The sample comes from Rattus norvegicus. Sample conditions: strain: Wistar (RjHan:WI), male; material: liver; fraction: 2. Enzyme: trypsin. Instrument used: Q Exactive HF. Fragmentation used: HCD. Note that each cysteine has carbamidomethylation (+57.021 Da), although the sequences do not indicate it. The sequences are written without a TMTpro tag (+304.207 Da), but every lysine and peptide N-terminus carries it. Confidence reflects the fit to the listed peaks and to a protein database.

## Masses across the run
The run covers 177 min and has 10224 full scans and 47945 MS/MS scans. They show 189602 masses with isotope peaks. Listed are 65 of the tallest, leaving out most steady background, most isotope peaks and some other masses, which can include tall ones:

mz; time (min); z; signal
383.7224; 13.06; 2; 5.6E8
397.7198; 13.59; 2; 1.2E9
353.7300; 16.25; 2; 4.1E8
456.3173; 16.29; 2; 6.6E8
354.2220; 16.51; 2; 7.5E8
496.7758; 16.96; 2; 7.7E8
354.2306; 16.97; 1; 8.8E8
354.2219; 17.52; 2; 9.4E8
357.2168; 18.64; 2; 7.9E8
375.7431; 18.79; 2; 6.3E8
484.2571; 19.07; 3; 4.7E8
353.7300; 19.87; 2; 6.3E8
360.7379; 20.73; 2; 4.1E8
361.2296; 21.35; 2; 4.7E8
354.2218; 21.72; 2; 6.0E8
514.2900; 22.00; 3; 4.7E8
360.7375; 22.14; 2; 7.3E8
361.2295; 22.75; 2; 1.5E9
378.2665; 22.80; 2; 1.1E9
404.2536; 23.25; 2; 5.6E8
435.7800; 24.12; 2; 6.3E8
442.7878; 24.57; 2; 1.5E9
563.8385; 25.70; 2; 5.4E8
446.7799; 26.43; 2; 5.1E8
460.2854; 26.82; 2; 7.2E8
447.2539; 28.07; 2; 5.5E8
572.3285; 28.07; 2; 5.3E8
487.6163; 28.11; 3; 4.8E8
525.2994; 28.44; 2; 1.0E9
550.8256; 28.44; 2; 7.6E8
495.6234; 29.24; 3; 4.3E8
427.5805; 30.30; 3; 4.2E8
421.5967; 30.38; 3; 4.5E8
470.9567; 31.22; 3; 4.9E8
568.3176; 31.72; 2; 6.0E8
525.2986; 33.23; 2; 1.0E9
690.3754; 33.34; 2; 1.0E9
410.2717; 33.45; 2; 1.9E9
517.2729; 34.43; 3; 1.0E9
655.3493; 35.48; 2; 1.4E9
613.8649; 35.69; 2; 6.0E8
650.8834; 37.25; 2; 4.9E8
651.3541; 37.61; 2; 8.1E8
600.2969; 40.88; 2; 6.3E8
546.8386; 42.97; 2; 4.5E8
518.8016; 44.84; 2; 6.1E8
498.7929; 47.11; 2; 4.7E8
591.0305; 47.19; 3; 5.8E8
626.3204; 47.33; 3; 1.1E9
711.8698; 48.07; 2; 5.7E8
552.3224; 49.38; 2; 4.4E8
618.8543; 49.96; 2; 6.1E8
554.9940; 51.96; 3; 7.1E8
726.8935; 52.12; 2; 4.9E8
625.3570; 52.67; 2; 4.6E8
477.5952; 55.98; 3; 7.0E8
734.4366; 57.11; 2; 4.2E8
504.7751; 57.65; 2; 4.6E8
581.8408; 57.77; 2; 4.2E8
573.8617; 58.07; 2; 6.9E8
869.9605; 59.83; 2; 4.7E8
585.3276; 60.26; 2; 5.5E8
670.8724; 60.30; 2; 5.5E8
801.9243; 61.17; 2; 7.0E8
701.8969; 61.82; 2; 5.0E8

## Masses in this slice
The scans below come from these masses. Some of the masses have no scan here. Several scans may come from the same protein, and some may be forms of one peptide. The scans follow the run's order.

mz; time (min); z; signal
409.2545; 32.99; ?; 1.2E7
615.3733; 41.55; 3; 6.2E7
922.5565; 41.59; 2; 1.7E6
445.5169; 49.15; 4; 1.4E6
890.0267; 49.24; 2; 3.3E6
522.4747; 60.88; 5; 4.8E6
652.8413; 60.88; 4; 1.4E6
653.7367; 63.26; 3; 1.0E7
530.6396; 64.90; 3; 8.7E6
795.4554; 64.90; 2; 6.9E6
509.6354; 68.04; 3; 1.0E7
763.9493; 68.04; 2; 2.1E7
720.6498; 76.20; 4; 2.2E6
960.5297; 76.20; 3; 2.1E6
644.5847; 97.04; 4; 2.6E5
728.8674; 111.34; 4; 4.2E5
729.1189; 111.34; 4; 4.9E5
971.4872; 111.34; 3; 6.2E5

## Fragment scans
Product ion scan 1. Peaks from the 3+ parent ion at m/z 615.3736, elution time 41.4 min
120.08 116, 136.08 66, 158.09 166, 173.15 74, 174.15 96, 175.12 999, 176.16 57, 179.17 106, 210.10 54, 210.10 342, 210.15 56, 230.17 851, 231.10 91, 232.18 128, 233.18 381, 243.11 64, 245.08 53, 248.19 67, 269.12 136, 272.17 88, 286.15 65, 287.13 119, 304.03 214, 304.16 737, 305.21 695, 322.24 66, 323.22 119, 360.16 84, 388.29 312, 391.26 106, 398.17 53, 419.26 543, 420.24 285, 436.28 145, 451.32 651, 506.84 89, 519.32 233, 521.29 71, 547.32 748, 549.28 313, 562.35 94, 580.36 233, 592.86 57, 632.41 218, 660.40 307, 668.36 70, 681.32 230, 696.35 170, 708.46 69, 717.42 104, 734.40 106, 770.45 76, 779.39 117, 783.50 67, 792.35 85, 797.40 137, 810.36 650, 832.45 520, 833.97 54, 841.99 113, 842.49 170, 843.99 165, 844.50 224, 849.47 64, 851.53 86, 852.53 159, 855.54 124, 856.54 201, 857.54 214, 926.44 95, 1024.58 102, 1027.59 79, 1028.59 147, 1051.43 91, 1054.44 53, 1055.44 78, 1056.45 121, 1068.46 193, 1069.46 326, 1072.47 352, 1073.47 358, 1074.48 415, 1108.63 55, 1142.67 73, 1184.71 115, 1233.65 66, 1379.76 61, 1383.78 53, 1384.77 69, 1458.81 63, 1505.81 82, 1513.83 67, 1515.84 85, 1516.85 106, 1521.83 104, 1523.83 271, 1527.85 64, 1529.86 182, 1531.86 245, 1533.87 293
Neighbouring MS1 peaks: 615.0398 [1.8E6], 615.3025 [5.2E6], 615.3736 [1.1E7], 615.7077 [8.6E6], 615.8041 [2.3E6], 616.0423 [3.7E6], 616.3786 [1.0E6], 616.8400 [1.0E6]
Fragment assignments: 451.32: y1 | 580.36: y2 | 506.84: y3++ | 1184.71: y5 | 592.86: y5++ | 419.26: b1 | 547.32: b2 | 660.40: b3 | 717.42: b4 | 832.45: b5 | 562.35: y2-H2O | 391.26: a1 | 519.32: a2 | 632.41: a3 | 734.40: internal GDKE | 305.21: cleaved tag
Possible sequences:
#1 NQIGDKEK | 99%
Likely co-fragmented peptide: DEFTEER, charge 2, m/z 615.30; its peaks: 175.12: y1 | 304.16: y2 | 549.28: b2 | 681.32: y5 | 696.35: b3 | 797.40: b4 | 810.36: y6 | 926.44: b5

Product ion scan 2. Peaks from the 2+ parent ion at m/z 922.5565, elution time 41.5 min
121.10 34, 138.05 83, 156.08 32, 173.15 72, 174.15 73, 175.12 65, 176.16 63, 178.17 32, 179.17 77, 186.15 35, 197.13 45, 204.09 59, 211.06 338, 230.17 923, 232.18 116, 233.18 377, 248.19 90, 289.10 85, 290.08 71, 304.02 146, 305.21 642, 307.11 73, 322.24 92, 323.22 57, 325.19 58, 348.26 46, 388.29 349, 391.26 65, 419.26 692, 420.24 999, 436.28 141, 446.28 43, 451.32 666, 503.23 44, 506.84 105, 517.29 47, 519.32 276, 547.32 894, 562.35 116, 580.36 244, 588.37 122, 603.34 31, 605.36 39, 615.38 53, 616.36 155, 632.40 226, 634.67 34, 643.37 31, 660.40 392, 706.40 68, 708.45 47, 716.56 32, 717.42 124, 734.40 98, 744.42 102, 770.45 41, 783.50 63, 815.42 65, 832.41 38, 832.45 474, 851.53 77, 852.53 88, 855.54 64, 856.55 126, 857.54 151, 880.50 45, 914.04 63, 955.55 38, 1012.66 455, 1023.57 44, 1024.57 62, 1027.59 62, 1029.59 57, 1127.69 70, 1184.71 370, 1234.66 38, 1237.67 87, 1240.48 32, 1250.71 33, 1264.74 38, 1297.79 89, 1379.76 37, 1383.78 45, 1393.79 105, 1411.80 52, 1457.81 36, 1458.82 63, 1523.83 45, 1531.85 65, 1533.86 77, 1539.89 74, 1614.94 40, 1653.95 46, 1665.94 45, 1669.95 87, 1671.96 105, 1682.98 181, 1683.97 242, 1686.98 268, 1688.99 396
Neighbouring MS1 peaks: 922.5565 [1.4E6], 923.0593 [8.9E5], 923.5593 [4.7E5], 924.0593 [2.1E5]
The same neutral mass as scan 1, at another charge and at about the same time. Recurring here: that scan's b1, b2, b3, b4, b5, y1, y2 and y5.
Fragment assignments: 451.32: y1 | 580.36: y2 | 1012.66: y3 | 1127.69: y4 | 1184.71: y5 | 1297.79: y6 | 419.26: b1 | 547.32: b2 | 660.40: b3 | 717.42: b4 | 832.45: b5 | 1264.74: b6 | 1393.79: b7 | 562.35: y2-H2O | 643.37: b3-NH3 | 815.42: b5-NH3 | 391.26: a1 | 519.32: a2 | 632.40: a3 | 914.04: precursor-NH3++ | 605.36: internal GDK | 734.40: internal GDKE | 305.21: cleaved tag
Possible sequences:
#1 NQIGDKEK | 99%

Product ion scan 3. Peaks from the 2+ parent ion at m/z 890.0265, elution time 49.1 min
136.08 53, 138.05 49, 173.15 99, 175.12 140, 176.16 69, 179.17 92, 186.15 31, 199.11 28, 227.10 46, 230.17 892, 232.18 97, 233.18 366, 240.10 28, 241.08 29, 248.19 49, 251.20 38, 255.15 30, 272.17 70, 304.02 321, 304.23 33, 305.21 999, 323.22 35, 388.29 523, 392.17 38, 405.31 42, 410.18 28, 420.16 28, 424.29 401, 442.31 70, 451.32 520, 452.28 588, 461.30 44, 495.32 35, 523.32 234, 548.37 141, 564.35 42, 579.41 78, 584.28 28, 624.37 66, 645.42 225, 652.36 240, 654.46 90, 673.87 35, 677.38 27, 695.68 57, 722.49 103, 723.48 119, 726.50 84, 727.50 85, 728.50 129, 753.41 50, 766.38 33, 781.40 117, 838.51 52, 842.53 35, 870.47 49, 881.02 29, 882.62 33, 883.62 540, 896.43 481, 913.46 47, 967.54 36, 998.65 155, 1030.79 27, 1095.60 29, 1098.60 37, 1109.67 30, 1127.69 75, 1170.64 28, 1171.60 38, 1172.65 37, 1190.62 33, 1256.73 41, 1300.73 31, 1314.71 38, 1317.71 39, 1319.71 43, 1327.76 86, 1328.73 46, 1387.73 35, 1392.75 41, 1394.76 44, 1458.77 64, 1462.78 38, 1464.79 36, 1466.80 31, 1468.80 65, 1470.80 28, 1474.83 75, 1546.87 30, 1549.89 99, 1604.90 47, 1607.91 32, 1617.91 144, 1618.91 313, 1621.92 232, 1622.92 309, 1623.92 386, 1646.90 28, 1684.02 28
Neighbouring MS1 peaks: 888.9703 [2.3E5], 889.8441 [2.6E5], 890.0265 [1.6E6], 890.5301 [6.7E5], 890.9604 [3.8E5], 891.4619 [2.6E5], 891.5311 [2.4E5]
Fragment assignments: 451.32: y1 | 883.62: y2 | 998.65: y3 | 1127.69: y4 | 564.35: y4++ | 1256.73: y5 | 1327.76: y6 | 452.28: b1 | 523.32: b2 | 652.36: b3 | 781.40: b4 | 896.43: b5 | 1328.73: b6 | 1109.67: y4-H2O | 424.29: a1 | 495.32: a2 | 624.37: a3 | 753.41: a4 | 1300.73: a6 | 881.02: precursor-H2O++ | 677.38: internal EDK | 305.21: cleaved tag
Possible sequences:
#1 FAEEDKK | 99%

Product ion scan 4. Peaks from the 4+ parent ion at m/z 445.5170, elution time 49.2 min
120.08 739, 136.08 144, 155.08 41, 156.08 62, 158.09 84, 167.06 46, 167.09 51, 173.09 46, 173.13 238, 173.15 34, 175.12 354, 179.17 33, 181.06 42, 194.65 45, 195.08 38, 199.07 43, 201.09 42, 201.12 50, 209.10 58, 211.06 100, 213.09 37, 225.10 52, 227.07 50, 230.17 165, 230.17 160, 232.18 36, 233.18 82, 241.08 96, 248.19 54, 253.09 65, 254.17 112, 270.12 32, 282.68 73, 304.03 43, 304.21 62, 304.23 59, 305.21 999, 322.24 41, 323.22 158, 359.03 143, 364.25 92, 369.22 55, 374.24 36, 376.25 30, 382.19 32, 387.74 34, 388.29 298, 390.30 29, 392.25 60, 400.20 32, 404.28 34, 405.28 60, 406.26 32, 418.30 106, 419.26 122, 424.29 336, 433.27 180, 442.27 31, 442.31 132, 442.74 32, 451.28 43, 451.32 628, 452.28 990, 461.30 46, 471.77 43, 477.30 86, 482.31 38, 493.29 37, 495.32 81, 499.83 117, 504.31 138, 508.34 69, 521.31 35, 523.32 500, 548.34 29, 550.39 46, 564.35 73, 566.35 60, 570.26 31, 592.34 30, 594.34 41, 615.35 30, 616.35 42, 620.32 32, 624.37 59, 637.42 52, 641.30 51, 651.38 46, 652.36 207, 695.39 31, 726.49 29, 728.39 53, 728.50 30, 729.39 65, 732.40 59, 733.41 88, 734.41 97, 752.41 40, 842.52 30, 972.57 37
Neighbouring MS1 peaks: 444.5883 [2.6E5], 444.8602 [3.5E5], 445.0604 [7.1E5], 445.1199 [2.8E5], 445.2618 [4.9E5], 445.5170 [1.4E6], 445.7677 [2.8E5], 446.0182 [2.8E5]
The same neutral mass as scan 3, at another charge and at about the same time. The peaks in common include that scan's b1, b2, b3, y1 and y4++.
Fragment assignments: 451.32: y1 | 442.31: y2++ | 499.83: y3++ | 564.35: y4++ | 282.68: y4++++ | 452.28: b1 | 523.32: b2 | 652.36: b3 | 424.29: a1 | 495.32: a2 | 624.37: a3 | 120.08: imm F | 305.21: cleaved tag
Possible sequences:
#1 FAEEDKK | 99%

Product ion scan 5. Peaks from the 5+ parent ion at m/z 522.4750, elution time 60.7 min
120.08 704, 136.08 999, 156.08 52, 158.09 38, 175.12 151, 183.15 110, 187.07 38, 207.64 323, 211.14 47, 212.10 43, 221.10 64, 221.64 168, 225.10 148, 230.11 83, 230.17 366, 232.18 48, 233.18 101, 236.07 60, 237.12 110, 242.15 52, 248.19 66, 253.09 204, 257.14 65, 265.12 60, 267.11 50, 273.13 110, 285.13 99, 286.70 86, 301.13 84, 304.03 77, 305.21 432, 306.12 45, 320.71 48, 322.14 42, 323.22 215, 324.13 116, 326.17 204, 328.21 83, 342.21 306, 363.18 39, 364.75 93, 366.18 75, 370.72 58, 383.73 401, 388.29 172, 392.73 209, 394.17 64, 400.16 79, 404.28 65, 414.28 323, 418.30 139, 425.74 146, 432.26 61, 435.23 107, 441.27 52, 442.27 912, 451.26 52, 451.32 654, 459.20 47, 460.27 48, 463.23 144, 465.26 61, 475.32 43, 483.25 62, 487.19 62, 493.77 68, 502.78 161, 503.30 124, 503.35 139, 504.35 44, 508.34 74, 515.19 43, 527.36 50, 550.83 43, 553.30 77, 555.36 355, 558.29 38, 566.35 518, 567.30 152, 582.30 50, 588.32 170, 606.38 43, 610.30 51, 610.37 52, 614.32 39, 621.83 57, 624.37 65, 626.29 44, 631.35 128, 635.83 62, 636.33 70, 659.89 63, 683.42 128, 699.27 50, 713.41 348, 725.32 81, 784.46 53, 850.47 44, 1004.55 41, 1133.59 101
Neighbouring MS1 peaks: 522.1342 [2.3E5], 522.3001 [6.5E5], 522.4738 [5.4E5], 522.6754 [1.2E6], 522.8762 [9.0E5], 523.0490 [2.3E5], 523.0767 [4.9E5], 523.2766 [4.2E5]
Fragment assignments: 451.32: y1 | 566.35: y2 | 713.41: y3 | 850.47: y4 | 425.74: y4++ | 483.25: y5++ | 588.32: y7++ | 442.27: b1 | 221.64: b1++ | 555.36: b2 | 683.42: b3 | 342.21: b3++ | 784.46: b4 | 392.73: b4++ | 1004.55: b6 | 502.78: b6++ | 1133.59: b7 | 567.30: b7++ | 635.83: b8++ | 383.73: b4-H2O++ | 465.26: b5-H2O++ | 493.77: b6-H2O++ | 558.29: b7-H2O++ | 414.28: a1 | 527.36: a2 | 183.15: internal PL-CO | 187.07: internal GE | 211.14: internal PL | 212.10: internal QT-H2O | 225.10: internal DH-CO | 230.11: internal QT | 237.12: internal TY-CO | 242.15: internal LQ | 253.09: internal DH | 257.14: internal HF-CO | 265.12: internal TY | 267.11: internal EH | 273.13: internal HY-CO | 285.13: internal HF | 301.13: internal HY | 306.12: internal GEH-H2O | 322.14: internal TYG | 324.13: internal GEH | 326.17: internal PLD | 366.18: internal LDH | 400.16: internal DHF | 463.23: internal PLDH | 487.19: internal YGEH | 515.19: internal DHFD | 610.30: internal PLDHF | 725.32: internal PLDHFD | 120.08: imm F | 136.08: imm Y | 305.21: cleaved tag | 636.33: b8++ iso1
Possible sequences:
#1 HLQTYGEHYPLDHFDK | 99%

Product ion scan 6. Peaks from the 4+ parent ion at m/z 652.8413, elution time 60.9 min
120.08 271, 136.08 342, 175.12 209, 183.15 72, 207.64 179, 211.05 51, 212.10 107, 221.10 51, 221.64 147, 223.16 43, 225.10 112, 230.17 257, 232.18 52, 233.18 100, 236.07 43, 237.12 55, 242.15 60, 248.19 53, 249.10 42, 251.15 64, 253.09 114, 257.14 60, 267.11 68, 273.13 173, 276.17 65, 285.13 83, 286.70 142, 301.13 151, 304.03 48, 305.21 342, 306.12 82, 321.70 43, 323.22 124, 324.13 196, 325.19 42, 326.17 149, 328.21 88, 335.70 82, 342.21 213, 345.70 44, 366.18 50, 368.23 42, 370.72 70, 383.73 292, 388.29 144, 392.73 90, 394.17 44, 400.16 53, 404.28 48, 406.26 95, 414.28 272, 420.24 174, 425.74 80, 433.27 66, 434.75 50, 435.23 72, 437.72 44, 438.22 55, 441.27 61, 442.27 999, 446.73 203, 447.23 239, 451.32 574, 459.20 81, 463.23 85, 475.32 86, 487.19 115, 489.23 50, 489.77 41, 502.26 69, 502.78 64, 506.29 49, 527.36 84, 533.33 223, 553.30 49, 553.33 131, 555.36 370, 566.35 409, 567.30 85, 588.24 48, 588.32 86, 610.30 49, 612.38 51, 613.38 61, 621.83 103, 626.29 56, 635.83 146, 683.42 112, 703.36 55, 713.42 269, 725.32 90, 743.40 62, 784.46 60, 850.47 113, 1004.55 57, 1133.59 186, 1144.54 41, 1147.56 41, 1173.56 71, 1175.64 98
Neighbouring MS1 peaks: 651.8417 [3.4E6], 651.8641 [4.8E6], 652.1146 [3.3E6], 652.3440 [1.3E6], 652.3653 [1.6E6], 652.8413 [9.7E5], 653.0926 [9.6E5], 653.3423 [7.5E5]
Same neutral mass as scan 5, in a different charge state and at about the same time. The peaks in common include scan 5's b7++, b8++, y1, y2, y3, y4, y4++ and y7++.
Fragment assignments: 451.32: y1 | 566.35: y2 | 713.42: y3 | 850.47: y4 | 425.74: y4++ | 1175.64: y7 | 588.32: y7++ | 442.27: b1 | 221.64: b1++ | 555.36: b2 | 683.42: b3 | 342.21: b3++ | 784.46: b4 | 392.73: b4++ | 1004.55: b6 | 502.78: b6++ | 1133.59: b7 | 567.30: b7++ | 635.83: b8++ | 383.73: b4-H2O++ | 414.28: a1 | 527.36: a2 | 225.10: internal DH-CO | 242.15: internal LQ | 249.10: internal EH-H2O | 253.09: internal DH | 257.14: internal HF-CO | 267.11: internal EH | 273.13: internal HY-CO | 285.13: internal HF | 301.13: internal HY | 306.12: internal GEH-H2O | 324.13: internal GEH | 326.17: internal PLD | 366.18: internal LDH | 400.16: internal DHF | 463.23: internal PLDH | 487.19: internal YGEH | 489.23: internal YPLD | 610.30: internal PLDHF | 725.32: internal PLDHFD | 120.08: imm F | 136.08: imm Y | 305.21: cleaved tag
Possible sequences:
#1 HLQTYGEHYPLDHFDK | 99%

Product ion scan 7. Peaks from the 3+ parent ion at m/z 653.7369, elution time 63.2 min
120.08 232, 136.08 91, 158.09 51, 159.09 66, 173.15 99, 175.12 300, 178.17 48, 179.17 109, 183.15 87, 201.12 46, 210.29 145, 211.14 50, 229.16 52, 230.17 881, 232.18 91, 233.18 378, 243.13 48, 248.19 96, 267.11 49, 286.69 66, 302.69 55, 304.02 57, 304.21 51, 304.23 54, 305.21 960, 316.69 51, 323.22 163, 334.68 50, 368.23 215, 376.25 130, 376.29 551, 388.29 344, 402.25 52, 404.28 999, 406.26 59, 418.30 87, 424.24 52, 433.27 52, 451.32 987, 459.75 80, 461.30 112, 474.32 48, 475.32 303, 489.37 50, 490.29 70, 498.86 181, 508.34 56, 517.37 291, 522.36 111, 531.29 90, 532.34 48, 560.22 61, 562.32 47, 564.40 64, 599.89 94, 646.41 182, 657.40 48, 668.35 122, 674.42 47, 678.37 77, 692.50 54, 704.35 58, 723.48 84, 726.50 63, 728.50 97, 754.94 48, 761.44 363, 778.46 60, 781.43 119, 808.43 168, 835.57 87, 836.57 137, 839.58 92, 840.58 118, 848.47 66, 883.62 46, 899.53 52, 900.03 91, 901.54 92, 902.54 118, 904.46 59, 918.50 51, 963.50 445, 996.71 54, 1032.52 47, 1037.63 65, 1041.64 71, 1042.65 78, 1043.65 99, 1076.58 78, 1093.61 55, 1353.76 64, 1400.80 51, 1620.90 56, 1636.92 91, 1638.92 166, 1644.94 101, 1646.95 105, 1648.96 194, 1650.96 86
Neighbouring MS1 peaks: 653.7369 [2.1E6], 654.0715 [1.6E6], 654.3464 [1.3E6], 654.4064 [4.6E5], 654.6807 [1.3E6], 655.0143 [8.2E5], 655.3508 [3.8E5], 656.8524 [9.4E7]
Fragment assignments: 451.32: y1 | 883.62: y2 | 996.71: y3 | 498.86: y3++ | 599.89: y5++ | 657.40: y6++ | 778.46: y8++ | 404.28: b1 | 517.37: b2 | 646.41: b3 | 761.44: b4 | 848.47: b5 | 963.50: b6 | 1076.58: b7 | 754.94: b8++ | 376.29: a1 | 489.37: a2 | 305.21: cleaved tag
Possible sequences:
#1 VLEDSDLKK | 99%

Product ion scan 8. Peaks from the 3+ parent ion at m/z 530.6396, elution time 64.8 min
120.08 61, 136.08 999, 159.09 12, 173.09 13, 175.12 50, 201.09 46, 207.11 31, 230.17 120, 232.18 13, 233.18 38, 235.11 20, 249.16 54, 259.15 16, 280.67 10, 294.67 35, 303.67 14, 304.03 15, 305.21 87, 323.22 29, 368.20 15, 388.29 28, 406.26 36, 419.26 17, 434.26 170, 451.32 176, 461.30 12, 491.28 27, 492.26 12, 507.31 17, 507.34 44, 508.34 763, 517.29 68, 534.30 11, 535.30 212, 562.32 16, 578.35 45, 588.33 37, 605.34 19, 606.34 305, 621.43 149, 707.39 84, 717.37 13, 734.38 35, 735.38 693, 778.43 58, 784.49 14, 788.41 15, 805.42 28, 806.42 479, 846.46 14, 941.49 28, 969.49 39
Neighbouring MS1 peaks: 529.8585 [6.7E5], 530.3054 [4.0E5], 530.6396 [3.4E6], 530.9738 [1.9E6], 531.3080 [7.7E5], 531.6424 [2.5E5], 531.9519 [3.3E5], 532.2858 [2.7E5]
Fragment assignments: 451.32: y1 | 508.34: y2 | 621.43: y3 | 784.49: y4 | 434.26: b1 | 535.30: b2 | 606.34: b3 | 735.38: b4 | 806.42: b5 | 969.49: b6 | 517.29: b2-H2O | 588.33: b3-H2O | 717.37: b4-H2O | 788.41: b5-H2O | 406.26: a1 | 507.31: a2 | 578.35: a3 | 707.39: a4 | 778.43: a5 | 941.49: a6 | 173.09: internal TA | 201.09: internal AE | 207.11: internal AY-CO | 235.11: internal AY | 136.08: imm Y | 305.21: cleaved tag
Possible sequences:
#1 ETAEAYLGK | 99%

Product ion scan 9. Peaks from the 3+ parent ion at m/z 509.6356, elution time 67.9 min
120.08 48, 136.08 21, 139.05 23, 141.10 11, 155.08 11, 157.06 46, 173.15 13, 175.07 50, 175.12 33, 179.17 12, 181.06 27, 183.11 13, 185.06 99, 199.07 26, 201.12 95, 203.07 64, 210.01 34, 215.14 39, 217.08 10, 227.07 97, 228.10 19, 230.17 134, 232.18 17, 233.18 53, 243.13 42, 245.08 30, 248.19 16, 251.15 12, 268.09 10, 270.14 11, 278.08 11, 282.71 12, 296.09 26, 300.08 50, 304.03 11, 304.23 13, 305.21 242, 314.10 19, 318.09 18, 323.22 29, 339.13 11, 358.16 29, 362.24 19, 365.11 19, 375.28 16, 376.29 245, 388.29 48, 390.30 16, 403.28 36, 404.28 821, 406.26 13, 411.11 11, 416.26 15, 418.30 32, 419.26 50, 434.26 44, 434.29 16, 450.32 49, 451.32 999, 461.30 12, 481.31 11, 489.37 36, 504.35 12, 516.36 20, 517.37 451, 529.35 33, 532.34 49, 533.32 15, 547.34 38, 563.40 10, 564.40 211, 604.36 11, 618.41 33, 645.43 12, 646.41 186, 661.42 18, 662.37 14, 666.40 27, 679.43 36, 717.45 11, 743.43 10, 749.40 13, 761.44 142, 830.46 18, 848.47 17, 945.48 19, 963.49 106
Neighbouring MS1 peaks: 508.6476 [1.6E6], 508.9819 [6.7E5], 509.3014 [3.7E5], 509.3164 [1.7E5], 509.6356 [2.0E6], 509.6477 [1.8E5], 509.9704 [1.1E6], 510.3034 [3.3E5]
Compared with scan 7, this peptide measures about 432.30 Da lighter. Shared peaks include that scan's b1, b2, b3, b4, b5, b6 and y1. Moved by the same mass, divided by the ion's charge: scan 7's y3 to 564.40 (y2 here), y3++ to 282.71 (y2++ here).
Fragment assignments: 451.32: y1 | 564.40: y2 | 282.71: y2++ | 679.43: y3 | 404.28: b1 | 517.37: b2 | 646.41: b3 | 761.44: b4 | 848.47: b5 | 963.49: b6 | 434.29: y1-NH3 | 661.42: y3-H2O | 743.43: b4-H2O | 830.46: b5-H2O | 945.48: b6-H2O | 376.29: a1 | 489.37: a2 | 618.41: a3 | 175.07: internal DS-CO | 185.06: internal DS-H2O | 203.07: internal DS | 215.14: internal LE-CO | 217.08: internal ED-CO | 227.07: internal ED-H2O | 243.13: internal LE | 245.08: internal ED | 300.08: internal DSD-H2O | 318.09: internal DSD | 358.16: internal LED | 305.21: cleaved tag
Possible sequences:
#1 VLEDSDLK | 99%

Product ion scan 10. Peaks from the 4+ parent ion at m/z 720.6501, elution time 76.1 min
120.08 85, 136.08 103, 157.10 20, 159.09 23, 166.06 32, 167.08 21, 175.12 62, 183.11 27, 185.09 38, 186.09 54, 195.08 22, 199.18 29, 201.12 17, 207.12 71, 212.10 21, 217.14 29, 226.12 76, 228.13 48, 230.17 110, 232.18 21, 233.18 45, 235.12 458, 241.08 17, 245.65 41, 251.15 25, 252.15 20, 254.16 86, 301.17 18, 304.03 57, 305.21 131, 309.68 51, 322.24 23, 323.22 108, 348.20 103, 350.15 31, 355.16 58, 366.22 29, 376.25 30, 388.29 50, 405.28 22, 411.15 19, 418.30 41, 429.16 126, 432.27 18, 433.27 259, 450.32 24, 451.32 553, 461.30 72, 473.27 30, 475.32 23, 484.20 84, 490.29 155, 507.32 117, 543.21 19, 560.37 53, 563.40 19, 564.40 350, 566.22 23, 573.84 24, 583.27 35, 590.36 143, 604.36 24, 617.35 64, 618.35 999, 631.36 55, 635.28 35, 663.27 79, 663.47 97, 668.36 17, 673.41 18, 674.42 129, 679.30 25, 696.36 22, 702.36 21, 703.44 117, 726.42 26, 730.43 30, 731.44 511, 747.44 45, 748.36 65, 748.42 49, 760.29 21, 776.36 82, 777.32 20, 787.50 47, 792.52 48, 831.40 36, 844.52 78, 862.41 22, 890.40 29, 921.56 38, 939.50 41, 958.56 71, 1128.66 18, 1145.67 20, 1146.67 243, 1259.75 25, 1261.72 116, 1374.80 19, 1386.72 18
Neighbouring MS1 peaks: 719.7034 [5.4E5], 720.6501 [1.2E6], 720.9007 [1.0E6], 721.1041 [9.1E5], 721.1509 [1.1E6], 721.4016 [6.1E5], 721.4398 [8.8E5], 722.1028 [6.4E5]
Fragment assignments: 451.32: y1 | 564.40: y2 | 663.47: y3 | 792.52: y4 | 921.56: y5 | 1146.67: y7 | 573.84: y7++ | 1259.75: y8 | 747.44: y10++ | 433.27: b1 | 490.29: b2 | 618.35: b3 | 731.44: b4 | 844.52: b5 | 958.56: b6 | 1386.72: b10 | 1128.66: y7-H2O | 473.27: b2-NH3 | 405.28: a1 | 590.36: a3 | 703.44: a4 | 157.10: internal PS-CO | 167.08: internal PS-H2O | 185.09: internal PS | 186.09: internal GQ | 207.12: internal PH-CO | 212.10: internal NP | 226.12: internal PQ | 228.13: internal IN | 235.12: internal PH | 251.15: internal HL | 348.20: internal PHL | 350.15: internal DPH | 355.16: internal PQE | 429.16: internal PSED | 484.20: internal PQEE | 583.27: internal PQEEV | 663.27: internal PSEDPH | 696.36: internal PQEEVL | 702.36: internal PHLPQE | 305.21: cleaved tag
Possible sequences:
#1 QGQIINPSEDPHLPQEEVLK | 99%

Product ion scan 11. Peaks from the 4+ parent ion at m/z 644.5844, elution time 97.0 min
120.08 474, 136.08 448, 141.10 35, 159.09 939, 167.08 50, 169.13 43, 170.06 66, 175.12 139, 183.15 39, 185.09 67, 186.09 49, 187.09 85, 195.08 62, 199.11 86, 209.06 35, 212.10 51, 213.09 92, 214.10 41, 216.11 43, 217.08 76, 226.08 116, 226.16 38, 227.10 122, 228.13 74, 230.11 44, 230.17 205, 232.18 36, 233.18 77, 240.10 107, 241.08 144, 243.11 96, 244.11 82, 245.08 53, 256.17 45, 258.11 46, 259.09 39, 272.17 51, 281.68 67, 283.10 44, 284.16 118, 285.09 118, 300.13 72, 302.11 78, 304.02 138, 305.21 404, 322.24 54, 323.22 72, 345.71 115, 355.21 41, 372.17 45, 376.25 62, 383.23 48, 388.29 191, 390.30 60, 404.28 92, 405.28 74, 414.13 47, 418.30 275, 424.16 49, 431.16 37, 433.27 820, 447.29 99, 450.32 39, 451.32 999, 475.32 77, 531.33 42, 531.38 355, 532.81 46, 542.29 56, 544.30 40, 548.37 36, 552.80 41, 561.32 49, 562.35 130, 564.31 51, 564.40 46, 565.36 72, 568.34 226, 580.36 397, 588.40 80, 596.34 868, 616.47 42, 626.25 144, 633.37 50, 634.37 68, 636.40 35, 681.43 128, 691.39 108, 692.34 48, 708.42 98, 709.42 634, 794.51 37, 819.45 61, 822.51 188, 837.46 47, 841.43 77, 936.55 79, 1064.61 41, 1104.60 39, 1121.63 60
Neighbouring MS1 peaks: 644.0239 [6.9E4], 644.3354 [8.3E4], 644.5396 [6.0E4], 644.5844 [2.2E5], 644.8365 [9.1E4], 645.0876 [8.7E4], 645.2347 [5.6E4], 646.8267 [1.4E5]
Fragment assignments: 451.32: y1 | 226.16: y1++ | 580.36: y2 | 708.42: y3 | 837.46: y4 | 433.27: b1 | 596.34: b2 | 709.42: b3 | 822.51: b4 | 936.55: b5 | 1064.61: b6 | 1121.63: b7 | 562.35: y2-H2O | 281.68: y2-H2O++ | 691.39: y3-NH3 | 345.71: y3-H2O++ | 819.45: y4-H2O | 1104.60: b7-NH3 | 405.28: a1 | 568.34: a2 | 681.43: a3 | 794.51: a4 | 186.09: internal QG | 216.11: internal GW-CO | 217.08: internal DE-CO | 228.13: internal LN | 230.11: internal EQ-CO | 240.10: internal EQ-H2O | 241.08: internal EE-H2O | 243.11: internal NQ | 244.11: internal GW | 245.08: internal DE | 258.11: internal EQ | 259.09: internal EE | 300.13: internal NQG | 302.11: internal WD | 372.17: internal QGW | 431.16: internal WDE | 136.08: imm Y | 159.09: imm W | 305.21: cleaved tag
Possible sequences:
#1 QYLLNQGWWDEEQEK with an M+1 precursor | 99%

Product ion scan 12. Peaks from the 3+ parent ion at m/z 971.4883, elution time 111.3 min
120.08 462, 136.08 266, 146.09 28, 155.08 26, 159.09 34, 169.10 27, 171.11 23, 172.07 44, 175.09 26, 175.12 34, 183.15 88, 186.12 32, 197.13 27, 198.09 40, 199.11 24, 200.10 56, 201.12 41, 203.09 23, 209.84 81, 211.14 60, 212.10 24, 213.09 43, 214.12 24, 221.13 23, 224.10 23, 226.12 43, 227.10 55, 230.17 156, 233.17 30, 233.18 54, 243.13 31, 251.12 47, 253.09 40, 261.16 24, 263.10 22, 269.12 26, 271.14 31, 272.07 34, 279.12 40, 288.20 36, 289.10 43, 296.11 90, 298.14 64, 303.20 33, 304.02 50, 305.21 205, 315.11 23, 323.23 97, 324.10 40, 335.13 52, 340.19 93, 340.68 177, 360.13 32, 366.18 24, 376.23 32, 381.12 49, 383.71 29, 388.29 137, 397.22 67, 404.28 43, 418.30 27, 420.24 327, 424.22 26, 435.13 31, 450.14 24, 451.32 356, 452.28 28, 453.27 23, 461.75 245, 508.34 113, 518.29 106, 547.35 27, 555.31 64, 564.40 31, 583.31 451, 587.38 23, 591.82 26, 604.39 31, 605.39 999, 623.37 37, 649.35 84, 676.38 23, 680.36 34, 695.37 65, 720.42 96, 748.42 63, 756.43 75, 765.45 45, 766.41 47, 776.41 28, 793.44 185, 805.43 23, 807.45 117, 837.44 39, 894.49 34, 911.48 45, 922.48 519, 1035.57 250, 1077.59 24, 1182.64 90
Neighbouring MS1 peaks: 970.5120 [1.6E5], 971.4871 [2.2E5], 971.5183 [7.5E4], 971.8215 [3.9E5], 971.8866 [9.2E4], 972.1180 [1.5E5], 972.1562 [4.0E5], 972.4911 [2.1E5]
Fragment assignments: 451.32: y1 | 508.34: y2 | 605.39: y3 | 303.20: y3++ | 720.42: y4 | 807.45: y5 | 1077.59: y8 | 420.24: b1 | 583.31: b2 | 680.36: b3 | 793.44: b4 | 922.48: b5 | 1035.57: b6 | 1182.64: b7 | 587.38: y3-H2O | 555.31: a2 | 765.45: a4 | 894.49: a5 | 155.08: internal PG | 172.07: internal GN | 175.09: internal MA-CO | 183.15: internal PL-CO | 186.12: internal NV-CO | 200.10: internal AQ | 203.09: internal MA | 211.14: internal PL | 213.09: internal DP | 214.12: internal NV | 233.17: internal LF-CO | 243.13: internal LE | 251.12: internal FM-CO | 261.16: internal LF | 271.14: internal GNV | 279.12: internal FM | 289.10: internal QC | 296.11: internal CY-CO | 324.10: internal CY | 335.13: internal YGN | 340.19: internal PLE | 360.13: internal AQC | 381.12: internal CYG | 453.27: internal PLEL | 120.08: imm F | 136.08: imm Y | 305.21: cleaved tag
Possible sequences:
#1 DYPLELFMAQCYGNVSDPGK | 99%

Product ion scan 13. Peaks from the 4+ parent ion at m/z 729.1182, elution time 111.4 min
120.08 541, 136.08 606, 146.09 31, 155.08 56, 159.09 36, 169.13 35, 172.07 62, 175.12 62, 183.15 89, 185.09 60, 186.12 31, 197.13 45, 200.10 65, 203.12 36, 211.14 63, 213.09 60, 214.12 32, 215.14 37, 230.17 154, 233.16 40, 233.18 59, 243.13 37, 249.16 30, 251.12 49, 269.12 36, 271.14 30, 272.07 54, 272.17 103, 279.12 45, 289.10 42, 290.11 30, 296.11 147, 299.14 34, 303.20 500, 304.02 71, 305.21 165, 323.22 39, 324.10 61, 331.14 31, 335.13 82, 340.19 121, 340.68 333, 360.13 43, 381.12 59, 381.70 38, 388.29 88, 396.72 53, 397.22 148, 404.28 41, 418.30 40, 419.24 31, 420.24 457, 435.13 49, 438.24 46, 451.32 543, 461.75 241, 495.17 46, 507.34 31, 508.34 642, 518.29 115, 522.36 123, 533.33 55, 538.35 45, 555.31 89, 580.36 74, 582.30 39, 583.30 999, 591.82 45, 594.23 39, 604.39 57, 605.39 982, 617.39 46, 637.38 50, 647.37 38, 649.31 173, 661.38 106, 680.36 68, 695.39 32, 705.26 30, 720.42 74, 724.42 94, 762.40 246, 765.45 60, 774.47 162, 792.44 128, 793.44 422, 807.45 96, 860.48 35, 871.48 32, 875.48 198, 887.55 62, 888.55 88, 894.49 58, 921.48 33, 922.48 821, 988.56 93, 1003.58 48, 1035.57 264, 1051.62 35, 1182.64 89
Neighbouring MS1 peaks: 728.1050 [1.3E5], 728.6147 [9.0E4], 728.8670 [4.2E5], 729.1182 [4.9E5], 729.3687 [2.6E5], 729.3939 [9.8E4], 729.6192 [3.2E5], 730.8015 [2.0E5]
Fragment assignments: 451.32: y1 | 508.34: y2 | 605.39: y3 | 303.20: y3++ | 720.42: y4 | 807.45: y5 | 420.24: b1 | 583.30: b2 | 680.36: b3 | 793.44: b4 | 922.48: b5 | 1035.57: b6 | 1182.64: b7 | 555.31: a2 | 765.45: a4 | 894.49: a5 | 155.08: internal PG | 172.07: internal GN | 183.15: internal PL-CO | 185.09: internal DP-CO | 186.12: internal NV-CO | 200.10: internal AQ | 211.14: internal PL | 213.09: internal DP | 214.12: internal NV | 215.14: internal LE-CO | 243.13: internal LE | 251.12: internal FM-CO | 271.14: internal GNV | 279.12: internal FM | 289.10: internal QC | 296.11: internal CY-CO | 324.10: internal CY | 331.14: internal MAQ | 335.13: internal YGN | 340.19: internal PLE | 360.13: internal AQC | 381.12: internal CYG | 495.17: internal CYGN | 120.08: imm F | 136.08: imm Y | 305.21: cleaved tag
Possible sequences:
#1 DYPLELFMAQCYGNVSDPGK with an M+1 precursor | 98%

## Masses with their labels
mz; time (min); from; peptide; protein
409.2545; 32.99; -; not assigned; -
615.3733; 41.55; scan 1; NQIGDKEK; Hspa5
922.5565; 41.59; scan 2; NQIGDKEK; Hspa5
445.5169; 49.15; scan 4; FAEEDKK; Hspa5
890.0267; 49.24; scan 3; FAEEDKK; Hspa5
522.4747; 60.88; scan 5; HLQTYGEHYPLDHFDK; Bckdha
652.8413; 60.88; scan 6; HLQTYGEHYPLDHFDK; Bckdha
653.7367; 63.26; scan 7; VLEDSDLKK; Hspa5
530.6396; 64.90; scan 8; ETAEAYLGK; Hspa5
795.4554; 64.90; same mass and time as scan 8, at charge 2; ETAEAYLGK; Hspa5
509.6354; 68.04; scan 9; VLEDSDLK; Hspa5
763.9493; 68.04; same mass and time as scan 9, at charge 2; VLEDSDLK; Hspa5
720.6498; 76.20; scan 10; QGQIINPSEDPHLPQEEVLK; Bckdha
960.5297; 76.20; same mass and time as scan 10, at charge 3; QGQIINPSEDPHLPQEEVLK; Bckdha
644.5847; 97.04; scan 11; QYLLNQGWWDEEQEK with an M+1 precursor; Bckdha
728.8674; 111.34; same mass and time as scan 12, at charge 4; DYPLELFMAQCYGNVSDPGK; Bckdha
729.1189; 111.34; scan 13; DYPLELFMAQCYGNVSDPGK with an M+1 precursor; Bckdha
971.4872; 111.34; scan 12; DYPLELFMAQCYGNVSDPGK; Bckdha

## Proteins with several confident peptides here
- Scans 1, 2, 3, 4, 7, 8 and 9: 5 peptides of Endoplasmic reticulum chaperone BiP (Hspa5, P06761). These scans cover residues 155-163, 345-353, 548-554 and 574-581 of its 654 residues.
- Scans 5, 6, 10, 11, 12 and 13: 4 peptides of 2-oxoisovalerate dehydrogenase subunit alpha, mitochondrial (Bckdha, P11960). These scans cover residues 81-100, 164-183, 362-376 and 426-441 of its 441 residues.